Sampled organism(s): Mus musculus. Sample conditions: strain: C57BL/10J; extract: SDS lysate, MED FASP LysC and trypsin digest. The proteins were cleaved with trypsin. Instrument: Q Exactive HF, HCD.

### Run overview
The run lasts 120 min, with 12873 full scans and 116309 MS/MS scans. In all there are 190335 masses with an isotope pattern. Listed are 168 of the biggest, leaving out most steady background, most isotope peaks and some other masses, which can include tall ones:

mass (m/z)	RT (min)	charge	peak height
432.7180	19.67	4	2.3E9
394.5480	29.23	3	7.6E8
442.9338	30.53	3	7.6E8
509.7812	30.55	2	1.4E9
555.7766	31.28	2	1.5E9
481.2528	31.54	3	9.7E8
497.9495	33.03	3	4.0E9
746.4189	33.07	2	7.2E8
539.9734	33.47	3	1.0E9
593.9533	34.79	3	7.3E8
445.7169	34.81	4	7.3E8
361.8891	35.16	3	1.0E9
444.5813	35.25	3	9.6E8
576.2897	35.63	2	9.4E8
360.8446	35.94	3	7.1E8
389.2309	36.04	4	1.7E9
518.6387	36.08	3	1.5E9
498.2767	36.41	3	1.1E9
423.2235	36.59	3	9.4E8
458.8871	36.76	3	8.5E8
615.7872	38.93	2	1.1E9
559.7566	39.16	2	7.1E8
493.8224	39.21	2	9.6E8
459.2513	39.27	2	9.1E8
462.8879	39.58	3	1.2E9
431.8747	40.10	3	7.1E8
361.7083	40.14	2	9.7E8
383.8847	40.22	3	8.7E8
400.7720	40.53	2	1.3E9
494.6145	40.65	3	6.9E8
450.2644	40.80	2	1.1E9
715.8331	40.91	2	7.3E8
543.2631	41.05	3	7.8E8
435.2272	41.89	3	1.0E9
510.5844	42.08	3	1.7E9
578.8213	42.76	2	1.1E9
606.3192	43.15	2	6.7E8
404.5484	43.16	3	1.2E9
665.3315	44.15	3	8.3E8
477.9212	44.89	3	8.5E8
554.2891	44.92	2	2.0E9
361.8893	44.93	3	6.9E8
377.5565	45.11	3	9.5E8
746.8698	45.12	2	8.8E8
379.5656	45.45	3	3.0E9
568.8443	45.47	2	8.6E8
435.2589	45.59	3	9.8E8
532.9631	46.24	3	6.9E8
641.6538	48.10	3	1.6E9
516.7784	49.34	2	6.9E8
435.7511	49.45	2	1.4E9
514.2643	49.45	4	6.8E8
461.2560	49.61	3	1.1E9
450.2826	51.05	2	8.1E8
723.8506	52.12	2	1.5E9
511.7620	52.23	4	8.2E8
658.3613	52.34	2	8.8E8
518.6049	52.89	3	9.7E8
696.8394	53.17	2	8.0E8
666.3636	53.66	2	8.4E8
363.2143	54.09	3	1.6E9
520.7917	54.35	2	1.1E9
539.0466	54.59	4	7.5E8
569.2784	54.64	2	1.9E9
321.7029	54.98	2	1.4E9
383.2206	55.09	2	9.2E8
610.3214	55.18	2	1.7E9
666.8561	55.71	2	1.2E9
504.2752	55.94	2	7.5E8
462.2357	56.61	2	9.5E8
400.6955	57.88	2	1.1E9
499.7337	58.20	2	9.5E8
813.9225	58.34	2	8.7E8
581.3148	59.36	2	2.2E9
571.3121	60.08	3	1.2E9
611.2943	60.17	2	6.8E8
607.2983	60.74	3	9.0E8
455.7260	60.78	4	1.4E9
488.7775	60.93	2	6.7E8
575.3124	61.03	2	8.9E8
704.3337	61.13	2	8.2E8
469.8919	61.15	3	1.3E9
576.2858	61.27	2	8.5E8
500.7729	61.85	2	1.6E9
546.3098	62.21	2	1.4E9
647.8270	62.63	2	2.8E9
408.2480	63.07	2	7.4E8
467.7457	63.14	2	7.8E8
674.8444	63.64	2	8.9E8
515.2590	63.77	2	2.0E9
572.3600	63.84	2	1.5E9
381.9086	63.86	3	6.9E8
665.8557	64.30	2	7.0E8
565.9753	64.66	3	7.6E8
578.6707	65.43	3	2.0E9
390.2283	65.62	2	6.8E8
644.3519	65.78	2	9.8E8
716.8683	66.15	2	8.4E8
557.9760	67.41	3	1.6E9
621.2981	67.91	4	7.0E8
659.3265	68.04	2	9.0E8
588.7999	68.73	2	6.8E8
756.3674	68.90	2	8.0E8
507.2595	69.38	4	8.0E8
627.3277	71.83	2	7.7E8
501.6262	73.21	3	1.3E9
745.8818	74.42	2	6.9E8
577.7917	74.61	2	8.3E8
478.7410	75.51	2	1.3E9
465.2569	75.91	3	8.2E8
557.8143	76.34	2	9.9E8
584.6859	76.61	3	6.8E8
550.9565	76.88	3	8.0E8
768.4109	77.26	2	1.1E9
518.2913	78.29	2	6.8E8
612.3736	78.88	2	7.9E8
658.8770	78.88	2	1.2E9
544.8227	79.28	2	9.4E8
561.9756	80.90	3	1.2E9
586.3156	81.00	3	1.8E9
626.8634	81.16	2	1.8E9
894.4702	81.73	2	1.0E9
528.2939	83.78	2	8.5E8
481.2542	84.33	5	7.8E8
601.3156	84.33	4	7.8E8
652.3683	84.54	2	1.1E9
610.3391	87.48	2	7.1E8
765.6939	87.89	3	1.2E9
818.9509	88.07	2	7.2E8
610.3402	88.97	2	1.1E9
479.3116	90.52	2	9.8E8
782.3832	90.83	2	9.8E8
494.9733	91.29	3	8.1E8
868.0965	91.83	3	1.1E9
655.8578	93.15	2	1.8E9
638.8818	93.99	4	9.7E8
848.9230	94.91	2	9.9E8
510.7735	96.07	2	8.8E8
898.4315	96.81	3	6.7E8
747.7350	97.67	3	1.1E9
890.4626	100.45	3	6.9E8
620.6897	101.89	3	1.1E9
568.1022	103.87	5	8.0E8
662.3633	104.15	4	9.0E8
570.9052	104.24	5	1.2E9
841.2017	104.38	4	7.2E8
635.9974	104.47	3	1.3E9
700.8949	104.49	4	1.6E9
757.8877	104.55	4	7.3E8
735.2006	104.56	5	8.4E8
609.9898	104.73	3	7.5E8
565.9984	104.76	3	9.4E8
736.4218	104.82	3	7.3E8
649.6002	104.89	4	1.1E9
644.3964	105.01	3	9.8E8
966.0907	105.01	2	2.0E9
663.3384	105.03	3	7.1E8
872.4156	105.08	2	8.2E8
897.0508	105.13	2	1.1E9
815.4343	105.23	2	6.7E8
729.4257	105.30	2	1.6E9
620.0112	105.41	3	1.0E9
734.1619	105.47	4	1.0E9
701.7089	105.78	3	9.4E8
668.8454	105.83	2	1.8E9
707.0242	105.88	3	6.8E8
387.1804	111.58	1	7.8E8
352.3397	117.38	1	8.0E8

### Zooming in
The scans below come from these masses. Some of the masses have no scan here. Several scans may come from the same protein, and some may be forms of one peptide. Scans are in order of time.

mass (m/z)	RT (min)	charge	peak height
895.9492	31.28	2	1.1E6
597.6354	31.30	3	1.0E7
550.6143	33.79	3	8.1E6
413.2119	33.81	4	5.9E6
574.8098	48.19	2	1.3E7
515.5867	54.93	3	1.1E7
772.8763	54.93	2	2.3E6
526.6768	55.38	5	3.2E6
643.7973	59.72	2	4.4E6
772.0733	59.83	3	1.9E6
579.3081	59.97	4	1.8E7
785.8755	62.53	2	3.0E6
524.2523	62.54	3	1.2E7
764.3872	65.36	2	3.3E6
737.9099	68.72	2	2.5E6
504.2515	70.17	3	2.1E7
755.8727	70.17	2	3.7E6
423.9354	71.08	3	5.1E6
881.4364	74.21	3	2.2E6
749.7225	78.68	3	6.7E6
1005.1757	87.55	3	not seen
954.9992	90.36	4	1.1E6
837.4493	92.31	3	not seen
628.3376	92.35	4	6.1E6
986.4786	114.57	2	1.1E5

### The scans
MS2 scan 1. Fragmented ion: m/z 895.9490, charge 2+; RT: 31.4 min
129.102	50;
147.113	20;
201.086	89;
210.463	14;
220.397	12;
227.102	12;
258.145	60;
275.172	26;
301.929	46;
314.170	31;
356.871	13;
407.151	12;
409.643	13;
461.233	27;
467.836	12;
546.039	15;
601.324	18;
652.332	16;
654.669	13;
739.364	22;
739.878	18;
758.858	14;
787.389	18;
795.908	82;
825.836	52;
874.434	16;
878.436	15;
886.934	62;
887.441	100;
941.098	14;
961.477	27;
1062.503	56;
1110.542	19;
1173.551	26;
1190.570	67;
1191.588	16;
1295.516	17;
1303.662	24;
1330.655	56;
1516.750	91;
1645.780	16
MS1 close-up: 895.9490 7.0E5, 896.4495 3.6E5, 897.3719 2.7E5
Peptide matches:
#1 AELSSLQTSRQEGEQK | almost certain, 99%
Source protein: Myosin-14 (Myh14, Q6URW6)
Peak labels: precursor-NH3^2 = 887.441 | b2 = 201.086 | y14^2 = 795.908 | y10 = 1190.570 | precursor-H2O^2 = 886.934 | y2-NH3 = 258.145 | y9 = 1062.503 | b12 = 1330.655 | y1-H2O = 129.102 | b3 = 314.170 | y8 = 961.477 | y4 = 461.233 | y10-NH3 = 1173.551 | y2 = 275.172 | y11 = 1303.662 | y13^2 = 739.364 | y1 = 147.113 | y14-NH3^2 = 787.389 | b6 = 601.324 | y11^2 = 652.332 | y7 = 874.434 | b14^2 = 758.858

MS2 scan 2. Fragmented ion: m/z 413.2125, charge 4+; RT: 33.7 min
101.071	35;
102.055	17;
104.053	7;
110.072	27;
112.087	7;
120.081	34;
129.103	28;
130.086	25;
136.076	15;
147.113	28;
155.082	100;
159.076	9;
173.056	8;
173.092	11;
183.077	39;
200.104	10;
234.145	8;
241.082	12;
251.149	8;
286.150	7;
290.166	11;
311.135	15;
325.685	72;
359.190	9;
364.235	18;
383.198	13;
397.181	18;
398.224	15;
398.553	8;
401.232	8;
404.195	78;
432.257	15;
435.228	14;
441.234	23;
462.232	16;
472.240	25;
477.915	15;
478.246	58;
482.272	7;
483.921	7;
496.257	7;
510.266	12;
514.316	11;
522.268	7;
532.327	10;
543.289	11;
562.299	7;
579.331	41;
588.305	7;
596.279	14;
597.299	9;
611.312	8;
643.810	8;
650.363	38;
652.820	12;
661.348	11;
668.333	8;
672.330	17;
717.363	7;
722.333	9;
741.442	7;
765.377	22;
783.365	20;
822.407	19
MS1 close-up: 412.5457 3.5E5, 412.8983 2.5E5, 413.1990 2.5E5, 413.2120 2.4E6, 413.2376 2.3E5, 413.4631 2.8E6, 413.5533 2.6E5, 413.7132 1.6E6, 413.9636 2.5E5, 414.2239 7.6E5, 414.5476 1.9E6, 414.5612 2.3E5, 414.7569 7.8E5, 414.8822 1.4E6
Peptide matches:
#1 EAQERLTGDAFREK | almost certain, 99%
Source protein: Thioredoxin domain-containing protein 12 (Txndc12, Q9CQU0)
Peak labels: y5^2 = 325.685 | y4 = 579.331 | b2-H2O = 183.077 | y5 = 650.363 | imm Q = 101.071 | imm F = 120.081 | y1 = 147.113 | y1-H2O = 129.103 | y1-NH3 = 130.086 | y11^3 = 441.234 | y7 = 822.407 | a1 = 102.055 | y8^2 = 462.232 | y10^3 = 398.224 | y3 = 432.257 | b3-H2O = 311.135 | b5-H2O = 596.279 | y6^2 = 383.198 | y9-NH3^2 = 510.266 | a2 = 173.092 | y4^2 = 290.166 | y11^2 = 661.348 | int. AQ = 200.104 | int. TG = 159.076 | int. GD = 173.056 | y4-NH3 = 562.299 | y12^3 = 483.921 | int. ER = 286.150 | imm R-NH3 = 112.087

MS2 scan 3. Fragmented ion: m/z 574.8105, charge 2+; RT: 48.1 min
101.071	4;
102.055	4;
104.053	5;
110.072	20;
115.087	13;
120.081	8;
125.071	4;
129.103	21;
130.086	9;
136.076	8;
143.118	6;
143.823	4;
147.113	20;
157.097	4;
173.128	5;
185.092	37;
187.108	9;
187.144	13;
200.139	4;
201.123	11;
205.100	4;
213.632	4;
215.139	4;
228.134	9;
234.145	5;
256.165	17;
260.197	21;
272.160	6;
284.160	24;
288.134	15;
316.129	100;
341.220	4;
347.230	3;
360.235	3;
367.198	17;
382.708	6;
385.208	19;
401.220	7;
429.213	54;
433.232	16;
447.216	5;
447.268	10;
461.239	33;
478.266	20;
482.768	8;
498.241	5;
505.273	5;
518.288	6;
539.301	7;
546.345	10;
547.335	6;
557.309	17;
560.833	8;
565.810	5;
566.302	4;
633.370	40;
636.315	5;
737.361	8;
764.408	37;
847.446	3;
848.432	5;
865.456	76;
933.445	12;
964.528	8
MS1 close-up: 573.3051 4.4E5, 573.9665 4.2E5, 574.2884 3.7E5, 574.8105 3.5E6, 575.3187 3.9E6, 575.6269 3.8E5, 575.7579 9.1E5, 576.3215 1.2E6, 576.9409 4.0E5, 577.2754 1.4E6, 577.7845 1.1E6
Peptide matches:
#1 (ac)-AAVTMSVSGRK | almost certain, 99%
Source protein: Myosin-14 (Myh14, Q6URW6)
Peak labels: y8 = 865.456 | y6 = 633.370 | b2 = 185.092 | y7 = 764.408 | b3 = 284.160 | y1-H2O = 129.103 | y1 = 147.113 | b4 = 385.208 | b4-H2O = 367.198 | a3 = 256.165 | y8^2 = 433.232 | int. VT = 201.123 | y4 = 447.268 | y1-NH3 = 130.086 | int. SV = 187.108 | y9 = 964.528 | y9^2 = 482.768 | int. AVT = 272.160 | y10^2 = 518.288 | y7^2 = 382.708 | y8-NH3 = 848.432 | b5-H2O = 498.241 | imm M = 104.053 | int. VT-CO = 173.128 | a2 = 157.097 | y8-H2O = 847.446 | y3 = 360.235

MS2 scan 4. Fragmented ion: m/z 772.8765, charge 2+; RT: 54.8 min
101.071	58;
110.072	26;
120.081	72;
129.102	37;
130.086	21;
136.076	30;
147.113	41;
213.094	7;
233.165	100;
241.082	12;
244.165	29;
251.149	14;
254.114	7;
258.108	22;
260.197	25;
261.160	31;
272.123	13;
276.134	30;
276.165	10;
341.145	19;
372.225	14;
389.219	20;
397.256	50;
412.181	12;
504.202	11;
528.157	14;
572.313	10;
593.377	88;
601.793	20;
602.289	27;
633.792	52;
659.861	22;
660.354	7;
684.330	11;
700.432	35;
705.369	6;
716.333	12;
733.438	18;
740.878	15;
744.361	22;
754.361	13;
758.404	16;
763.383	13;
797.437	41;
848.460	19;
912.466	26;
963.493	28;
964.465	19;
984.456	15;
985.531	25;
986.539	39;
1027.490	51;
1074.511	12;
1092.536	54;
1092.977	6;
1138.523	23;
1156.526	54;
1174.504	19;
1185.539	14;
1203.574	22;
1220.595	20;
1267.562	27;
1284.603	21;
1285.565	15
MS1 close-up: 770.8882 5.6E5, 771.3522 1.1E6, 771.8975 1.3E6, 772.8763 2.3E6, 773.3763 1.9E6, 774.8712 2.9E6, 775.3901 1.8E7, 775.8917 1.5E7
Peptide matches:
#1 LFQEDN(deam)GM(ox)PVHLK | almost certain, 99%
Source protein: Cytochrome c oxidase subunit 7A2, mitochondrial (Cox7a2, P48771)
Peak labels: a2 = 233.165 | y5 = 593.377 | imm F = 120.081 | imm Q = 101.071 | y10-CH4SO = 1092.536 | y10 = 1156.526 | y11-H2O^2 = 633.792 | y9 = 1027.490 | y3 = 397.256 | y1 = 147.113 | y7 = 797.437 | y1-H2O = 129.102 | b2 = 261.160 | int. FQ = 276.134 | y9-CH4SO = 963.493 | y8 = 912.466 | imm H = 110.072 | y2 = 260.197 | y10-H2O = 1138.523 | int. QE = 258.108 | y1-NH3 = 130.086 | b3 = 389.219 | y11-CH4SO = 1220.595 | y8-CH4SO = 848.460 | y7-CH4SO = 733.438 | precursor-CH4SO^2 = 740.878 | int. HL = 251.149 | y12^2 = 716.333 | y12-CH4SO^2 = 684.330

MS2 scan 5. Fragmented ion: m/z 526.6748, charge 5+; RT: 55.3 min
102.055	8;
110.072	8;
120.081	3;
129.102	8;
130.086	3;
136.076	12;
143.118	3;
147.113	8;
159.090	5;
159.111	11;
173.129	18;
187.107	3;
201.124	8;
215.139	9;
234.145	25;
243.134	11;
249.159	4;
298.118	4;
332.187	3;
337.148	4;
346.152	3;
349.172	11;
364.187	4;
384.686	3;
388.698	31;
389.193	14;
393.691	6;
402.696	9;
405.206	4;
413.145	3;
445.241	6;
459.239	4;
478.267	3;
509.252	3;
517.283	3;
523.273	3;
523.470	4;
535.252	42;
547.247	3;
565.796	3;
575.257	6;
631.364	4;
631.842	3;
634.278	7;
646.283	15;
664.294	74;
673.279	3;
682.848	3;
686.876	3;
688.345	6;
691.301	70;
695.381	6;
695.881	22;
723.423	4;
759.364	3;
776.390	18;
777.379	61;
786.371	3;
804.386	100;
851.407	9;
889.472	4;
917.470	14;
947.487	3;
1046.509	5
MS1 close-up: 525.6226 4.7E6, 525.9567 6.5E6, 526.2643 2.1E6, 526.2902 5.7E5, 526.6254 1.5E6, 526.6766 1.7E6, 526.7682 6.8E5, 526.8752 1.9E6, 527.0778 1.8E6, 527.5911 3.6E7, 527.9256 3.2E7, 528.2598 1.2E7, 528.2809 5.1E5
Peptide matches:
#1 RLQQHIQELESHLEAEEGARQK | about even, 60%
#2 another sequence or form | about even, 40%
Source protein: Myosin-14 (Myh14, Q6URW6), if the peptide is right
Peak labels: imm H = 110.072 | y1-H2O = 129.102 | y1 = 147.113 | imm E = 102.055 | precursor-NH3^5+i = 523.470 | precursor-NH3^5 = 523.273 | b8^2 = 517.283 | b5^2 = 332.187 | y1-NH3 = 130.086 | y9^2 = 509.252 | y10^2 = 565.796

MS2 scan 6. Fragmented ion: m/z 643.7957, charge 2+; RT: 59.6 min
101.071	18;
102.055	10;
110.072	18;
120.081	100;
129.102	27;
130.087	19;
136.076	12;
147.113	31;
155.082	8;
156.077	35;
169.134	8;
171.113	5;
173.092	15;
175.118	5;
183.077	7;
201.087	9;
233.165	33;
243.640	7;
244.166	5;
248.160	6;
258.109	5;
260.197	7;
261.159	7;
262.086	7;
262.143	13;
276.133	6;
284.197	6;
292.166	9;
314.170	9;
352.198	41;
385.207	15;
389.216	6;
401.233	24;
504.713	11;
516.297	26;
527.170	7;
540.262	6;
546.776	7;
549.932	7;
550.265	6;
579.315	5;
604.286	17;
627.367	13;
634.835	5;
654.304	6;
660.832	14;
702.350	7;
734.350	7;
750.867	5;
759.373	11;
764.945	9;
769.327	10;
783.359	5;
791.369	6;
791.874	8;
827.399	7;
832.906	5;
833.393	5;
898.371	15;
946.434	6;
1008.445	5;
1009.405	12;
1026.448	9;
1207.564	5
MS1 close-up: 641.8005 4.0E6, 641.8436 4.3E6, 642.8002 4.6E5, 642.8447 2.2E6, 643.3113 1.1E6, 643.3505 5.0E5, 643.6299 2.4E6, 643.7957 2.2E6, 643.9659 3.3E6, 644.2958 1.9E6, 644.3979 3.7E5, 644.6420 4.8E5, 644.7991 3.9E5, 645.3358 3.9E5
Relative to scan 4, the neutral mass is about 258.16 Da lighter. Recurring here: that scan's b2 and b3. Moved by the same mass: that scan's y8 to 654.304 (y6 here), y9 to 769.327 (y7 here), y10 to 898.371 (y8 here).
Peptide matches:
#1 LFQEDNGMPVH | almost certain, 99%
Source protein: Cytochrome c oxidase subunit 7A2, mitochondrial (Cox7a2, P48771)
Peak labels: imm F = 120.081 | y3 = 352.198 | y1 = 156.077 | a2 = 233.165 | imm Q = 101.071 | imm H = 110.072 | y8 = 898.371 | y9-NH3 = 1009.405 | y9-H2O^2 = 504.713 | imm E = 102.055 | y7 = 769.327 | y9 = 1026.448 | b2 = 261.159 | y5 = 540.262 | y6 = 654.304 | b3 = 389.216

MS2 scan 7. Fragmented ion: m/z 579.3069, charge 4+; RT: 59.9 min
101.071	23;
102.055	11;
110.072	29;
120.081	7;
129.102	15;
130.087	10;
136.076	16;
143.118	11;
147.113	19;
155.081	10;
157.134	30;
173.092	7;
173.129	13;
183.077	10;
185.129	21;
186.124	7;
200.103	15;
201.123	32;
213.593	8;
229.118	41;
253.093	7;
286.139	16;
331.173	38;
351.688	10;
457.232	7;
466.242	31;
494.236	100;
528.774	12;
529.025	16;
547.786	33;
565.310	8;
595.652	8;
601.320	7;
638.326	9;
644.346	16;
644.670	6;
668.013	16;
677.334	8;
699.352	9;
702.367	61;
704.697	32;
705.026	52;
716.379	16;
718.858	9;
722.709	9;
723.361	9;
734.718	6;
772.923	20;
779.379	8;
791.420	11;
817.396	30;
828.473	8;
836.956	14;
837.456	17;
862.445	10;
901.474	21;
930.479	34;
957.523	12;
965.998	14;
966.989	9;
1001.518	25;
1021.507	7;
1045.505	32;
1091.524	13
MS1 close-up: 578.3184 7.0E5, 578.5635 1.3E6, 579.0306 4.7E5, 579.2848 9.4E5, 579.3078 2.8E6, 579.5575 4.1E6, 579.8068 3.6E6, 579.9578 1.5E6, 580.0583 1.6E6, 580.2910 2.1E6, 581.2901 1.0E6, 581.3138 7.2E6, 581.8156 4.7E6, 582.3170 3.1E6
Peptide matches:
#1 LAQAEEQLEQESRERILSGK | highly likely, 90%
Source protein: Myosin-14 (Myh14, Q6URW6)
Peak labels: a2 = 157.134 | y17^2 = 1001.518 | imm Q = 101.071 | b2 = 185.129 | y15^2 = 901.474 | y13^2 = 772.923 | y1 = 147.113 | y14^2+i = 837.456 | y12^2 = 716.379 | y17^3 = 668.013 | y1-H2O = 129.102 | y14^2 = 836.956 | y16^2 = 965.998 | imm E = 102.055 | y1-NH3 = 130.087 | b19^3 = 723.361 | y15^3 = 601.320 | y2-H2O = 186.124

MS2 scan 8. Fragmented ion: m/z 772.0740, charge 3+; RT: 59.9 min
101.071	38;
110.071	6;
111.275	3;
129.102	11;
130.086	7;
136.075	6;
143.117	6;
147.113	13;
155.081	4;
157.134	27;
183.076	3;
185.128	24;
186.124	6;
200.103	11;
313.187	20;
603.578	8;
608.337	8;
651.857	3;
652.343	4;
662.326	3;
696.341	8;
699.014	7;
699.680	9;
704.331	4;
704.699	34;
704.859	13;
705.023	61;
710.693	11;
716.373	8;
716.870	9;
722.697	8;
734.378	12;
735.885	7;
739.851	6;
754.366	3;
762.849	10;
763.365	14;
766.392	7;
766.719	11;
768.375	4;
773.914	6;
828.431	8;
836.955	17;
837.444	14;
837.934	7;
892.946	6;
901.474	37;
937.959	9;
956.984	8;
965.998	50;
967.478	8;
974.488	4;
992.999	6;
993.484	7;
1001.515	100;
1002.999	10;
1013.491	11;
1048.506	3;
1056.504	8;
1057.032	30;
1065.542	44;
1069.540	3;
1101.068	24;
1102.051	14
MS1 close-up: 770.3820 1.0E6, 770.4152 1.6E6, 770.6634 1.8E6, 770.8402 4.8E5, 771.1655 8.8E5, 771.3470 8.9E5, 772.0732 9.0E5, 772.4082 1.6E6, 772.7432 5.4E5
Same neutral mass as scan 7, in a different charge state and at about the same time. Shared peaks include that scan's b2, y1, y14^2, y15^2, y16^2 and y17^2.
Peptide matches:
#1 LAQAEEQLEQESRERILSGK | highly likely, 90%
Source protein: Myosin-14 (Myh14, Q6URW6)
Peak labels: y17^2 = 1001.515 | y16^2 = 965.998 | y18^2 = 1065.542 | imm Q = 101.071 | y15^2 = 901.474 | y18-NH3^2 = 1057.032 | a2 = 157.134 | b2 = 185.128 | y19^2 = 1101.068 | b3 = 313.187 | y14^2 = 836.955 | y1 = 147.113 | y19^3 = 734.378 | int. AQ = 200.103 | y1-H2O = 129.102 | y16-H2O^2 = 956.984 | y14-NH3^2 = 828.431 | y1-NH3 = 130.086 | precursor-NH3^3 = 766.392 | y2-H2O = 186.124 | y17-NH3^2 = 992.999 | y11^2 = 651.857

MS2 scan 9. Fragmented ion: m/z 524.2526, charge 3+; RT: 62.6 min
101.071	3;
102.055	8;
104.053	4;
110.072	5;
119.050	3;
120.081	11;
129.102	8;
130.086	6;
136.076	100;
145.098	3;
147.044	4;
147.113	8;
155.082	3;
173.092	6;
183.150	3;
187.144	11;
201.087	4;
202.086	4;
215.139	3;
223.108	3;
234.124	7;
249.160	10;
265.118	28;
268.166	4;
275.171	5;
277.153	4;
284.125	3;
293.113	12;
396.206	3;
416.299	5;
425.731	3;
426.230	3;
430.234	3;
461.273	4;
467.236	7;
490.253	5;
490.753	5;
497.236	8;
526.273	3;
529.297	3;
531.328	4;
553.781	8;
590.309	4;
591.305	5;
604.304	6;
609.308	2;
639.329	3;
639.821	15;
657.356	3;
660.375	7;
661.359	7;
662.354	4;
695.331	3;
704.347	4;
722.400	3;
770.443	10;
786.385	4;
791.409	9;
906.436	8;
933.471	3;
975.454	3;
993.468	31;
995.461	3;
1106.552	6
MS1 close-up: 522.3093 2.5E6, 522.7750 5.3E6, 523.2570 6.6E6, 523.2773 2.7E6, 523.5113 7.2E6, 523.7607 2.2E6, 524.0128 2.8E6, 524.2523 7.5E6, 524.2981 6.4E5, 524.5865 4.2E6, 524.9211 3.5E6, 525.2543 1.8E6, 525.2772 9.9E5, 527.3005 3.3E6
Peptide matches:
#1 YEATISDMEDRLK | almost certain, 99%
Source protein: Myosin-14 (Myh14, Q6URW6)
Peak labels: imm Y = 136.076 | y8 = 993.468 | a2 = 265.118 | y11^2 = 639.821 | b2 = 293.113 | int. TI-CO = 187.144 | y6 = 791.409 | y7 = 906.436 | y1 = 147.113 | imm E = 102.055 | y8^2 = 497.236 | y1-H2O = 129.102 | y9^2 = 553.781 | y5 = 660.375 | y10^2 = 604.304 | int. AT = 173.092 | y9 = 1106.552 | y1-NH3 = 130.086 | y3 = 416.299 | y12^2 = 704.347 | imm M = 104.053 | int. EA = 201.087 | y4 = 531.328 | int. AT-CO = 145.098 | y6^2 = 396.206 | int. TI = 215.139 | y8-H2O = 975.454 | int. AT-H2O = 155.082
Likely co-fragmented peptide: ERHVSIQEAESYAESVGAK, 4+, precursor 523.26. Ions: y3 = 275.171 | y5 = 461.273 | b5 = 609.308 | b6 = 722.400

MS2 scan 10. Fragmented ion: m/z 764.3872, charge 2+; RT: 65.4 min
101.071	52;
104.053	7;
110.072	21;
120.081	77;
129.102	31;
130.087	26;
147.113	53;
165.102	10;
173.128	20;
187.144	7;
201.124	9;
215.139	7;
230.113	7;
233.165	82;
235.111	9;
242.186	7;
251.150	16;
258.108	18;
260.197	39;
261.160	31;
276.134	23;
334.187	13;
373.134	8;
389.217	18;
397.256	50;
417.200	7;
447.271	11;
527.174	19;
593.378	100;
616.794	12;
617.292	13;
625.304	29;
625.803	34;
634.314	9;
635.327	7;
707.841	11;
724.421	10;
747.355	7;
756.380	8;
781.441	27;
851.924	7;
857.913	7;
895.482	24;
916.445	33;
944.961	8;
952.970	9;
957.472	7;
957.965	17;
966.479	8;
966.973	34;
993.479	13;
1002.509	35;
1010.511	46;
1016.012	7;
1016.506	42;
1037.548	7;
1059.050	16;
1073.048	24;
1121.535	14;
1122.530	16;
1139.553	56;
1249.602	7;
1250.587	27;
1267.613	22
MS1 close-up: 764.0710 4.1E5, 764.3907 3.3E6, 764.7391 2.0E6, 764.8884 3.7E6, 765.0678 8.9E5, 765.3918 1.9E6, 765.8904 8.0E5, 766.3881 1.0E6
Relative to scan 6, the neutral mass is about 241.18 Da heavier. The peaks in common include that scan's b2 and b3. Shifted by that mass: scan 6's y1 to 397.256 (y3 here), y3 to 593.378 (y5 here), y5 to 781.441 (y7 here), y6 to 895.482 (y8 here), y7 to 1010.511 (y9 here).
Peptide matches:
#1 LFQEDNGMPVHLK | almost certain, 99%
Source protein: Cytochrome c oxidase subunit 7A2, mitochondrial (Cox7a2, P48771)
Peak labels: y5 = 593.378 | a2 = 233.165 | imm F = 120.081 | y10 = 1139.553 | y1 = 147.113 | imm Q = 101.071 | y3 = 397.256 | y9 = 1010.511 | y2 = 260.197 | y11-NH3^2 = 625.803 | y1-H2O = 129.102 | b2 = 261.160 | y11-H2O^2 = 625.304 | y7 = 781.441 | y11-NH3 = 1250.587 | y1-NH3 = 130.087 | y8 = 895.482 | int. FQ = 276.134 | y11 = 1267.613 | imm H = 110.072 | b3 = 389.217 | int. QE = 258.108 | int. HL = 251.150 | y10-NH3 = 1122.530 | y10-H2O = 1121.535 | y9-NH3 = 993.479 | int. PVH = 334.187 | y12^2 = 707.841 | int. PVHL = 447.271 | y6 = 724.421 | y11^2 = 634.314 | int. QED = 373.134 | y11-H2O = 1249.602 | int. QE-CO = 230.113 | imm M = 104.053 | y2-H2O = 242.186

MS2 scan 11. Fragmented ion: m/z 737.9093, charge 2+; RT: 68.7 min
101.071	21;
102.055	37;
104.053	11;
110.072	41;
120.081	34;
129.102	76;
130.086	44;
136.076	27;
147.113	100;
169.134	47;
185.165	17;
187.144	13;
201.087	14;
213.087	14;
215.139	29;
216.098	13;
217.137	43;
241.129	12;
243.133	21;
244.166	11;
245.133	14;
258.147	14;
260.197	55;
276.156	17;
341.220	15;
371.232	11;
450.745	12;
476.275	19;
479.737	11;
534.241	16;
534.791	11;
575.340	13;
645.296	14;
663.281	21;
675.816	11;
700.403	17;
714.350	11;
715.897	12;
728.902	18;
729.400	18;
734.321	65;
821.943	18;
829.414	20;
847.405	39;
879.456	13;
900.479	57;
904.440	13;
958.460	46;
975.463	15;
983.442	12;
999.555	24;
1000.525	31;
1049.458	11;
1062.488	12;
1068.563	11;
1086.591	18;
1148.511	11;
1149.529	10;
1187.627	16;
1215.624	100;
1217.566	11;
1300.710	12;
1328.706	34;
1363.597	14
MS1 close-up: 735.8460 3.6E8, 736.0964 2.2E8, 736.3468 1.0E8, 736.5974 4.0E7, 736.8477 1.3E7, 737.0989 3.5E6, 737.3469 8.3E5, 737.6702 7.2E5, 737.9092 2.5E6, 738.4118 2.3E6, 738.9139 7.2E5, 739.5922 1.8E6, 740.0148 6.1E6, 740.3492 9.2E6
Peptide matches:
#1 TRLSLEAEVSELK | almost certain, 99%
Source protein: Myosin-14 (Myh14, Q6URW6)
Peak labels: b11 = 1215.624 | y1 = 147.113 | y1-H2O = 129.102 | b8 = 900.479 | y2 = 260.197 | y1-NH3 = 130.086 | imm E = 102.055 | b12 = 1328.706 | y9-NH3 = 1000.525 | b9 = 999.555 | y4 = 476.275 | precursor-NH3^2 = 729.400 | b10 = 1086.591 | precursor-H2O^2 = 728.902 | b6 = 700.403 | a11 = 1187.627 | y5 = 575.340 | a12 = 1300.710 | b8^2 = 450.745 | b2-NH3 = 241.129 | b10-H2O^2 = 534.791 | y3-H2O = 371.232 | b10-H2O = 1068.563
Likely co-fragmented peptide: LMEDRIAECSSQLAEEEEK, 3+, precursor 737.34. Ions: b2 = 245.133 | y2 = 276.156 | y4 = 534.241 | y5 = 663.281 | y6 = 734.321 | y7 = 847.405 | y8 = 975.463 | b10 = 1148.511 | y10 = 1149.529 | b12 = 1363.597

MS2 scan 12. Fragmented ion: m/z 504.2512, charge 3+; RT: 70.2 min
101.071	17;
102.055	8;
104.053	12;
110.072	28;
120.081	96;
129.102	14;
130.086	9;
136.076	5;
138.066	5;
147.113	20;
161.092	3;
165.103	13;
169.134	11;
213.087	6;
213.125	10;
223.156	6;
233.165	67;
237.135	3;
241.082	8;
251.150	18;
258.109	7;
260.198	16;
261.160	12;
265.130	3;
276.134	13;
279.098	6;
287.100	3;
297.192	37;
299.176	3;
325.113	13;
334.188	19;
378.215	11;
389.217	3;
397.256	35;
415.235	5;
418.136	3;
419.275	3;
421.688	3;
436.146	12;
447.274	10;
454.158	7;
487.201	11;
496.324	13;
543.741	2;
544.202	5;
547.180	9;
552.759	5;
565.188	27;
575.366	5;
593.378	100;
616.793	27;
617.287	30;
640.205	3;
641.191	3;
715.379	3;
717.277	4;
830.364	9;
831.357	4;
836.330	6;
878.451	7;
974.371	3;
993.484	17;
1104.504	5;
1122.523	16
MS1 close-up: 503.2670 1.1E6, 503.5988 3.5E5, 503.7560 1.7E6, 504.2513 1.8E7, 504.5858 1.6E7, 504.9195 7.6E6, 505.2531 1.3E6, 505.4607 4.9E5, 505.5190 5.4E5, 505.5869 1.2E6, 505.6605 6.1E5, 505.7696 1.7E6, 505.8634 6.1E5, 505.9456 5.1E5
Compared with scan 10, this peptide measures about 17.03 Da lighter. Recurring here: that scan's b2, b3, y1, y2, y3 and y5. Moved by the same mass: that scan's y8 to 878.451, y9 to 993.484, y10 to 1122.523.
Peptide matches:
#1 LFQEDN(-nh3)GMPVHLK | more likely than not, 70%
#2 another sequence or form | less likely, 30%
Source protein: Cytochrome c oxidase subunit 7A2, mitochondrial (Cox7a2, P48771), if the peptide is right
Peak labels: y5 = 593.378 | imm F = 120.081 | a2 = 233.165 | y5^2 = 297.192 | y3 = 397.256 | y11-NH3^2 = 617.287 | imm H = 110.072 | y11-H2O^2 = 616.793 | y1 = 147.113 | int. PVH = 334.188 | int. HL = 251.150 | y9 = 993.484 | imm Q = 101.071 | y10 = 1122.523 | y2 = 260.198 | y1-H2O = 129.102 | int. FQ = 276.134 | y4 = 496.324 | b2 = 261.160 | imm M = 104.053 | int. PVHL = 447.274 | y1-NH3 = 130.086 | imm E = 102.055 | y8 = 878.451 | int. QE = 258.109 | int. HL-CO = 223.156 | y10-H2O^2 = 552.759 | b3 = 389.217 | int. VH = 237.135

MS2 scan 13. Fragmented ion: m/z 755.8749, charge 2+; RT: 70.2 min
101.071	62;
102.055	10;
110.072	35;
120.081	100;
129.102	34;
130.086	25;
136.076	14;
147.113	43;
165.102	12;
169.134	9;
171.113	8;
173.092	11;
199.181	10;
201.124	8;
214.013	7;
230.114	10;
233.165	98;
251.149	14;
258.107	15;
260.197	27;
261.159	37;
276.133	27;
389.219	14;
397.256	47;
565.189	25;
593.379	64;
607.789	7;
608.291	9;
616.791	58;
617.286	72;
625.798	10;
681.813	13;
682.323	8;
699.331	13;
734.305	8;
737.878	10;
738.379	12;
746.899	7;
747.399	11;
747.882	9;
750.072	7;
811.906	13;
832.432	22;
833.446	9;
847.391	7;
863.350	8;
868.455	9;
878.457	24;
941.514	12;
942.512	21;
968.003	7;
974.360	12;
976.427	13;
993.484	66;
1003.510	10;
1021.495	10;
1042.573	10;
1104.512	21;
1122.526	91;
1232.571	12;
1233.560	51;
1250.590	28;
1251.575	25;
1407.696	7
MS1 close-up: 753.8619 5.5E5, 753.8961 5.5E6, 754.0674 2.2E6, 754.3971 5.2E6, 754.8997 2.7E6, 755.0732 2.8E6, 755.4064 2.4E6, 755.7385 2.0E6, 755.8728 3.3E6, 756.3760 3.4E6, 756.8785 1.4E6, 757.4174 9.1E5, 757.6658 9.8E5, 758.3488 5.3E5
Compared with scan 10, the neutral mass is about 17.02 Da lighter. Shared peaks include that scan's b2, b3, y1, y2, y3 and y5. Shifted by that mass, divided by the ion's charge: that scan's y8 to 878.457, y9 to 993.484, y10 to 1122.526, y11 to 1250.590, y11^2 to 625.798.
Peptide matches:
#1 LFQEDN(-nh3)GMPVHLK | more likely than not, 70%
#2 another sequence or form | less likely, 30%
Source protein: Cytochrome c oxidase subunit 7A2, mitochondrial (Cox7a2, P48771), if the peptide is right
Peak labels: imm F = 120.081 | a2 = 233.165 | y10 = 1122.526 | y11-NH3^2 = 617.286 | y9 = 993.484 | y5 = 593.379 | imm Q = 101.071 | y11-H2O^2 = 616.791 | y11-NH3 = 1233.560 | y3 = 397.256 | y1 = 147.113 | b2 = 261.159 | imm H = 110.072 | y1-H2O = 129.102 | y11 = 1250.590 | y2 = 260.197 | int. FQ = 276.133 | y1-NH3 = 130.086 | y8 = 878.457 | y10-H2O = 1104.512 | int. QE = 258.107 | int. HL = 251.149 | b3 = 389.219 | y12^2 = 699.331 | y11-H2O = 1232.571 | int. QE-CO = 230.114 | imm E = 102.055 | y11^2 = 625.798

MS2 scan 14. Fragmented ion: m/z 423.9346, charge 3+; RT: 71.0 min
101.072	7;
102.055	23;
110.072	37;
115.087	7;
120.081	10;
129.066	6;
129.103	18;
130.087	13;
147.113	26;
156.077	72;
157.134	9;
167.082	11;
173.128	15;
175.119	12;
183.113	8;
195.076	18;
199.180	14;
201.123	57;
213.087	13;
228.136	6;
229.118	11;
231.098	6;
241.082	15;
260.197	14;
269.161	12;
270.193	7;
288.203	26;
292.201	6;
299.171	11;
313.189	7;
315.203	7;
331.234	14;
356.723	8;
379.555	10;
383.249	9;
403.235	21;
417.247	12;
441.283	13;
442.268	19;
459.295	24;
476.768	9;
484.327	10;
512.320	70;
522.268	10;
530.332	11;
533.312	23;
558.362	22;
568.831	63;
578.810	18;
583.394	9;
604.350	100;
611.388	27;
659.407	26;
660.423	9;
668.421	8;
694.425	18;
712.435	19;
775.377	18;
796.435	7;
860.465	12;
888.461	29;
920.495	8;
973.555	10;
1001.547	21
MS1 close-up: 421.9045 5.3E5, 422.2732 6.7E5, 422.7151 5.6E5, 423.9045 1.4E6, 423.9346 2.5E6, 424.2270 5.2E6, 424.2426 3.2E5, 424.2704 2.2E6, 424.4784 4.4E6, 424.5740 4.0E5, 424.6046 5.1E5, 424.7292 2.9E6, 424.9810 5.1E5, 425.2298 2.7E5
Peptide matches:
#1 LRLEVTVQALK | almost certain, 99%
Source protein: Myosin-14 (Myh14, Q6URW6)
Peak labels: b4 = 512.320 | b5 = 611.388 | y1 = 147.113 | y6 = 659.407 | y4 = 459.295 | imm E = 102.055 | y5 = 558.362 | b6 = 712.435 | y4-NH3 = 442.268 | b6-H2O = 694.425 | y1-H2O = 129.103 | y2 = 260.197 | y3 = 331.234 | y1-NH3 = 130.087 | y4-H2O = 441.283 | int. VQA = 299.171 | a4 = 484.327 | a5 = 583.394 | b6^2 = 356.723 | int. QAL = 313.189 | imm Q = 101.072 | b2 = 270.193

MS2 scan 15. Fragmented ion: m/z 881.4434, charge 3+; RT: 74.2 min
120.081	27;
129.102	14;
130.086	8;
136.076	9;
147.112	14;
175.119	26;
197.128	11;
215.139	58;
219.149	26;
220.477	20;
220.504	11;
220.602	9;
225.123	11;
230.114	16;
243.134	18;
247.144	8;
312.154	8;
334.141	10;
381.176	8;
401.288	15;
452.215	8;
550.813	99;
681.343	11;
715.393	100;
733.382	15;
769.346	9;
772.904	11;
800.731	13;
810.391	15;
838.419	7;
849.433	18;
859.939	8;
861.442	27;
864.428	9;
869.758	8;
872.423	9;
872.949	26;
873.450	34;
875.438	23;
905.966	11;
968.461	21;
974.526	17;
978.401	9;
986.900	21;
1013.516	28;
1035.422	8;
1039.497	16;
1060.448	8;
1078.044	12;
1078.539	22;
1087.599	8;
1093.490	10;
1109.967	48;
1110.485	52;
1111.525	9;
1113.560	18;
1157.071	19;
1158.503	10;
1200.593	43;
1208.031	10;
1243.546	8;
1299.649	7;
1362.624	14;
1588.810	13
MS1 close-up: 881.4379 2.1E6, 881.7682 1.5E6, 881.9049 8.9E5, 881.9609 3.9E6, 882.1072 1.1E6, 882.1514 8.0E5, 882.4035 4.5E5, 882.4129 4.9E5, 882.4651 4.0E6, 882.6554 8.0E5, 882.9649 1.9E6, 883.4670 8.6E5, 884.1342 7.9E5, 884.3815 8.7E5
Peptide matches:
#1 ELSSAESQLHDTQELLQEETRAK | highly likely, 90%
Source protein: Myosin-14 (Myh14, Q6URW6)
Peak labels: a2 = 215.139 | y21^2 = 1200.593 | y17^2 = 1013.516 | y7 = 861.442 | precursor-H2O^3 = 875.438 | y18^2+i = 1078.539 | y20^2 = 1157.071 | y14^2 = 849.433 | y19^2 = 1113.560 | b2 = 243.134 | y8 = 974.526 | y6 = 733.382 | y1 = 147.112 | y1-H2O = 129.102 | y21^3 = 800.731 | y18^2 = 1078.044 | y15^2 = 905.966 | b2-H2O = 225.123 | b14-H2O^2 = 769.346 | y1-NH3 = 130.086 | b3-H2O = 312.154 | y9 = 1087.599 | y22^3 = 838.419

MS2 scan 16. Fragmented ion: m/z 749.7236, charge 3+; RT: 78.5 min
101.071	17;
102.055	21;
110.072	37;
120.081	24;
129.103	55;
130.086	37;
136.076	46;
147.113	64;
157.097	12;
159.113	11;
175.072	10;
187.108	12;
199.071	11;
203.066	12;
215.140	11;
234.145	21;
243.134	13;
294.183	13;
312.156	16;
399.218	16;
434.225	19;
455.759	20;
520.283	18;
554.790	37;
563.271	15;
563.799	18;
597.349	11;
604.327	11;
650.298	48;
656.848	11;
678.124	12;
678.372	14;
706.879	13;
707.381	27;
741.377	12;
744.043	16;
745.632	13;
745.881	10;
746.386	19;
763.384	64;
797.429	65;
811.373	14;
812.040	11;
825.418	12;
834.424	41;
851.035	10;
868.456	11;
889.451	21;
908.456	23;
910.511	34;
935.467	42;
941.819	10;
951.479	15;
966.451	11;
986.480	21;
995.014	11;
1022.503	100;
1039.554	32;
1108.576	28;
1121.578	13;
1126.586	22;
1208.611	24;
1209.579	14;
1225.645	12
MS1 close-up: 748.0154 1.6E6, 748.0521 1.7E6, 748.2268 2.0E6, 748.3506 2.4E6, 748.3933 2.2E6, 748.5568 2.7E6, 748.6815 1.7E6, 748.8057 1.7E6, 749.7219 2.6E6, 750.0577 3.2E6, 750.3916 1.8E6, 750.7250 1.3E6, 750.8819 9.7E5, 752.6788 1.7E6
Peptide matches:
#1 LQRAQAELESVSTALSEAESK | almost certain, 99%
Source protein: Myosin-14 (Myh14, Q6URW6)
Peak labels: y10 = 1022.503 | b7 = 797.429 | y7 = 763.384 | y1 = 147.113 | y1-H2O = 129.103 | y6 = 650.298 | y9 = 935.467 | y8 = 834.424 | y1-NH3 = 130.086 | b10-H2O^2 = 554.790 | b8 = 910.511 | b9 = 1039.554 | b10-H2O = 1108.576 | b13^2 = 707.381 | y12 = 1208.611 | b10 = 1126.586 | y2 = 234.145 | imm E = 102.055 | b8^2 = 455.759 | y4 = 434.225 | b10^2 = 563.799 | b9^2 = 520.283 | imm Q = 101.071 | precursor-NH3^3 = 744.043 | b7^2 = 399.218 | y5 = 563.271 | y11 = 1121.578 | int. EL = 243.134 | b11 = 1225.645 | int. SV = 187.108 | int. EL-CO = 215.140 | b12^2 = 656.848 | int. SV-CO = 159.113 | b11-H2O^2 = 604.327 | b5 = 597.349

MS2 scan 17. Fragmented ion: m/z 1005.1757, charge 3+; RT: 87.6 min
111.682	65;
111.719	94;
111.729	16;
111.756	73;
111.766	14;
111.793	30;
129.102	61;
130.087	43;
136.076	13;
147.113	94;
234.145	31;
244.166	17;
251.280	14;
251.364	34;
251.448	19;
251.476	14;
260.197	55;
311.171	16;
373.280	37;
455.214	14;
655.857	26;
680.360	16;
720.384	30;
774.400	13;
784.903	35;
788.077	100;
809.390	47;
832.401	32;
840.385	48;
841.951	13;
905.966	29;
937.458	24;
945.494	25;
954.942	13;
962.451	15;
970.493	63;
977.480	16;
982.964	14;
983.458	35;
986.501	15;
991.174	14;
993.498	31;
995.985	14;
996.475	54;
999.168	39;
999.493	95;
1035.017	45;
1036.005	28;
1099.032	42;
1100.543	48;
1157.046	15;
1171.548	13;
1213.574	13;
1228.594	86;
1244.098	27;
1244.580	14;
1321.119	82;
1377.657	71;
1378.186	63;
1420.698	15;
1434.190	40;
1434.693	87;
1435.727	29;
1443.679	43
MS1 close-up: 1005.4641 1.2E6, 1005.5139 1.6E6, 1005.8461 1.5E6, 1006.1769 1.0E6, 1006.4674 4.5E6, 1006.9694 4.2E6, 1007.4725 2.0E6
Peptide matches:
#1 RQLEGRLSQLEEELEEEQNNSELLK | highly likely, 90%
Source protein: Myosin-14 (Myh14, Q6URW6)
Peak labels: precursor-NH3^3 = 999.493 | y1 = 147.113 | b24^2+i = 1434.693 | b22^2 = 1321.119 | b23^2 = 1377.657 | b16^2 = 970.493 | y1-H2O = 129.102 | y2 = 260.197 | b17^2 = 1035.017 | y1-NH3 = 130.087 | b18^2 = 1099.032 | b24^2 = 1434.190 | precursor-H2O^3 = 999.168 | y3 = 373.280 | b13^2 = 784.903 | b12^2 = 720.384 | b15^2 = 905.966 | y21^2 = 1244.098 | b11^2 = 655.857 | y8 = 945.494 | y24-NH3^2 = 1420.698

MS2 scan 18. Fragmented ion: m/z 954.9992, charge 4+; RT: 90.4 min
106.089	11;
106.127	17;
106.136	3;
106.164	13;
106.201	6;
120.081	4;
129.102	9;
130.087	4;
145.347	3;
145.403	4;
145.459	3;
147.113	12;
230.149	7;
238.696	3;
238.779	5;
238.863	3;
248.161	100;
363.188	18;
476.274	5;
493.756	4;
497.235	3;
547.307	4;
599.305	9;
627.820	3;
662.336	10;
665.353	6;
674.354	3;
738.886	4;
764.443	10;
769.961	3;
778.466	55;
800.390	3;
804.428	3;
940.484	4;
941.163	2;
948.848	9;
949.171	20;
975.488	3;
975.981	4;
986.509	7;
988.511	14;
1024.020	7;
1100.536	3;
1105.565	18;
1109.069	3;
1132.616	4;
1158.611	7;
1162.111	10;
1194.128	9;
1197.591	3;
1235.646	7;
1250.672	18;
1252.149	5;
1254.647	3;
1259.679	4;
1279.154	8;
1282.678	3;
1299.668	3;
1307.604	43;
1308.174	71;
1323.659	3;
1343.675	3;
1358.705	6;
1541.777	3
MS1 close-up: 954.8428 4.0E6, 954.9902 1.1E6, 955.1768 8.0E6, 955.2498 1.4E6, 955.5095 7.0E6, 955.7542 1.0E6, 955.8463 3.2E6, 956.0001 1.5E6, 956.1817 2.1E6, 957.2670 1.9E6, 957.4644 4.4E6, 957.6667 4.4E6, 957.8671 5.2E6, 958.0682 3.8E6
Peptide matches:
#1 VASRPGPVPEAAQSFLYAPRTPNVGGPGGPQVEWTAR | highly likely, 90%
Source protein: Myosin-14 (Myh14, Q6URW6)
Peak labels: y21^2 = 1105.565 | y19^2 = 988.511 | b8 = 764.443 | y22^2 = 1162.111 | y5 = 662.336 | y11^2 = 599.305 | y24^2 = 1279.154 | y20^2 = 1024.020 | a3 = 230.149 | y8 = 986.509 | y23^2 = 1235.646 | b14-H2O^2 = 665.353 | b12 = 1132.616 | imm F = 120.081 | b15-H2O^2 = 738.886 | y8^2 = 493.756 | y12 = 1254.647 | y11 = 1197.591 | b14^2 = 674.354 | b16^2 = 804.428 | y12^2 = 627.820 | y10 = 1100.536 | int. PEAAQ = 497.235
Likely co-fragmented peptide: NVREATESFASDPILYRPVAVALDTK, 3+, precursor 954.84. Ions: y1 = 147.113 | y2 = 248.161 | y3 = 363.188 | y4 = 476.274 | y5 = 547.307 | b7 = 800.390

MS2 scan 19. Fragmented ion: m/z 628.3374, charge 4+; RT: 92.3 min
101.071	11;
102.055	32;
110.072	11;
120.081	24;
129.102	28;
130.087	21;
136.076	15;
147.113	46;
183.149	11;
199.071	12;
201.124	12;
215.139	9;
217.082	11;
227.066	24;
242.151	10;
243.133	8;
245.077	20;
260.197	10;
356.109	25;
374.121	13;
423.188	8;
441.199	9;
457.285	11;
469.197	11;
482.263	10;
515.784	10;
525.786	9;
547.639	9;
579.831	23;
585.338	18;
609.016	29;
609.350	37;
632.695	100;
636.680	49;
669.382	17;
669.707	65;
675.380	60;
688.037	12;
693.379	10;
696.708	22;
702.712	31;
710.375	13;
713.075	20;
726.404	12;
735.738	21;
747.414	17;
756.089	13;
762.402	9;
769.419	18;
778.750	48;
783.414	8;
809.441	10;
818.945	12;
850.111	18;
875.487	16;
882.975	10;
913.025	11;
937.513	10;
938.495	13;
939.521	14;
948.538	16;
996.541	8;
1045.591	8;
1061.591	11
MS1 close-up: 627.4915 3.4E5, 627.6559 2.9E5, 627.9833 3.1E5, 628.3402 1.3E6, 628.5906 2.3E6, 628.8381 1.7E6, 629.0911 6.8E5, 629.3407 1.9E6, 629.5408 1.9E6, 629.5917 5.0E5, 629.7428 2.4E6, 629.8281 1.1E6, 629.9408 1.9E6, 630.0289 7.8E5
Peptide matches:
#1 EDELQAALLRAEEEGGARAQLLK | highly likely, 90%
Source protein: Myosin-14 (Myh14, Q6URW6)
Peak labels: y18^3 = 632.695 | y19^3 = 675.380 | y1 = 147.113 | y17^3+i = 609.350 | a1 = 102.055 | y17^3 = 609.016 | y1-H2O = 129.102 | b3-H2O = 356.109 | b2-H2O = 227.066 | y1-NH3 = 130.087 | b2 = 245.077 | y20^3 = 713.075 | y16^3 = 585.338 | y18^2 = 948.538 | y21^3 = 756.089 | b3 = 374.121 | y17^2 = 913.025 | y9^2 = 457.285 | b4-H2O = 469.197 | a2 = 217.082 | imm Q = 101.071 | y2 = 260.197 | int. LQ = 242.151 | int. EL-CO = 215.139 | y15^3 = 547.639 | int. EL = 243.133

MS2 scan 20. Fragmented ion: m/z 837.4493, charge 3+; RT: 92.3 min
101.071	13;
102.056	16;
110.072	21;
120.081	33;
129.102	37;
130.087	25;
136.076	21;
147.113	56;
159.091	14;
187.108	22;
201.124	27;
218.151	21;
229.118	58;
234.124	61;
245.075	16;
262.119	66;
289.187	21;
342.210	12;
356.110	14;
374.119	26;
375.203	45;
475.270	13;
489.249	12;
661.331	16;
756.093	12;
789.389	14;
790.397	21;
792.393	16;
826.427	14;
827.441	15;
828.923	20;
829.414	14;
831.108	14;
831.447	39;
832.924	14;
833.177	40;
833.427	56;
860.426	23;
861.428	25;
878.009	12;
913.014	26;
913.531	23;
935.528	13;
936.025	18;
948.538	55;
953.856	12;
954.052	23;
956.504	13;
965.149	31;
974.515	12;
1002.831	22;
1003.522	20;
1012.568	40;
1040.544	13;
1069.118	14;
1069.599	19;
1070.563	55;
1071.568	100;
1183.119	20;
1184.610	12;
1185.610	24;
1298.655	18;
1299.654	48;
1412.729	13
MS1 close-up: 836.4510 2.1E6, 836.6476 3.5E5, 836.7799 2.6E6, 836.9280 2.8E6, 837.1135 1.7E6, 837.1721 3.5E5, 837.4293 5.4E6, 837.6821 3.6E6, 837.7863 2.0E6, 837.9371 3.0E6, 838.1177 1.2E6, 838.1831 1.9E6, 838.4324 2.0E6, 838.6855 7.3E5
The same neutral mass as scan 19, at another charge and at about the same time. The peaks in common include that scan's b2, b3, y1, y17^2, y18^2 and y21^3.
Peptide matches:
#1 EDELQAALLRAEEEGGARAQLLK | highly likely, 90%
Source protein: Myosin-14 (Myh14, Q6URW6)
Peak labels: y1 = 147.113 | y18^2 = 948.538 | y19^2 = 1012.568 | precursor-H2O^3 = 831.447 | y1-H2O = 129.102 | y17^2 = 913.014 | b3 = 374.119 | y1-NH3 = 130.087 | b2 = 245.075 | a1 = 102.056 | y20^2 = 1069.118 | b3-H2O = 356.110 | imm Q = 101.071 | y21^3 = 756.093

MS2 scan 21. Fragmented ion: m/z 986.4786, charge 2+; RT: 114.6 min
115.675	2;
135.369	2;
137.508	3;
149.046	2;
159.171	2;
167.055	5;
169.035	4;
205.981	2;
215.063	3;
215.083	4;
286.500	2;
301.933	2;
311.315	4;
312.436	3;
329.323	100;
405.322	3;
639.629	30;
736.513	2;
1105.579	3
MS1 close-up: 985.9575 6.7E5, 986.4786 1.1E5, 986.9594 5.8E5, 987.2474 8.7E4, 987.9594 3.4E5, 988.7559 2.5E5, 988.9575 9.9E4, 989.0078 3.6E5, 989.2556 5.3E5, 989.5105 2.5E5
Peptide matches: unassigned

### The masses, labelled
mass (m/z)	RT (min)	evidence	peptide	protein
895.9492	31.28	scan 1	AELSSLQTSRQEGEQK	Myh14
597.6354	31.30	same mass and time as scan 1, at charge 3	AELSSLQTSRQEGEQK	Myh14
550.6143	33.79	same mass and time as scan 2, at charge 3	EAQERLTGDAFREK	Txndc12
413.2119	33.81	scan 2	EAQERLTGDAFREK	Txndc12
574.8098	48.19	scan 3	(ac)-AAVTMSVSGRK	Myh14
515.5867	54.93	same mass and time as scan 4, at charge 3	LFQEDN(deam)GM(ox)PVHLK	Cox7a2
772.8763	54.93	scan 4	LFQEDN(deam)GM(ox)PVHLK	Cox7a2
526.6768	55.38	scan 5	RLQQHIQELESHLEAEEGARQK (uncertain)	Myh14, if the peptide is right
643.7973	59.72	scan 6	LFQEDNGMPVH	Cox7a2
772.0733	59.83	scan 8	LAQAEEQLEQESRERILSGK	Myh14
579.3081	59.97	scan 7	LAQAEEQLEQESRERILSGK	Myh14
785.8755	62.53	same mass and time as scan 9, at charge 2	YEATISDMEDRLK	Myh14
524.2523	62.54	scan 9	YEATISDMEDRLK	Myh14
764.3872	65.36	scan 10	LFQEDNGMPVHLK	Cox7a2
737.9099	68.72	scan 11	TRLSLEAEVSELK	Myh14
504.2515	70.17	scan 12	LFQEDN(-nh3)GMPVHLK (uncertain)	Cox7a2, if the peptide is right
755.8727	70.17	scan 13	LFQEDN(-nh3)GMPVHLK (uncertain)	Cox7a2, if the peptide is right
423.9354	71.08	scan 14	LRLEVTVQALK	Myh14
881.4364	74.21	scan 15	ELSSAESQLHDTQELLQEETRAK	Myh14
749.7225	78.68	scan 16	LQRAQAELESVSTALSEAESK	Myh14
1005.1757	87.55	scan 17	RQLEGRLSQLEEELEEEQNNSELLK	Myh14
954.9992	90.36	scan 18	VASRPGPVPEAAQSFLYAPRTPNVGGPGGPQVEWTAR	Myh14
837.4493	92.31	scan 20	EDELQAALLRAEEEGGARAQLLK	Myh14
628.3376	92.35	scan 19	EDELQAALLRAEEEGGARAQLLK	Myh14
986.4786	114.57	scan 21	unassigned	-

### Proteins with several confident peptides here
- Scans 1, 3, 7, 8, 9, 11, 14, 15, 16, 17, 18, 19 and 20: 11 peptides of Myosin-14 (Myh14, Q6URW6). These scans cover residues 2-49, 1053-1065, 1110-1132, 1246-1274, 1303-1323, 1330-1352, 1584-1594, 1753-1777 and 1844-1863 of its 2000 residues. Scan 5 may belong here too.
- Scans 4, 6 and 10: 2 peptides of Cytochrome c oxidase subunit 7A2, mitochondrial (Cox7a2, P48771). These scans cover residues 34-46 of its 83 residues. Scans 12 and 13 may belong here too.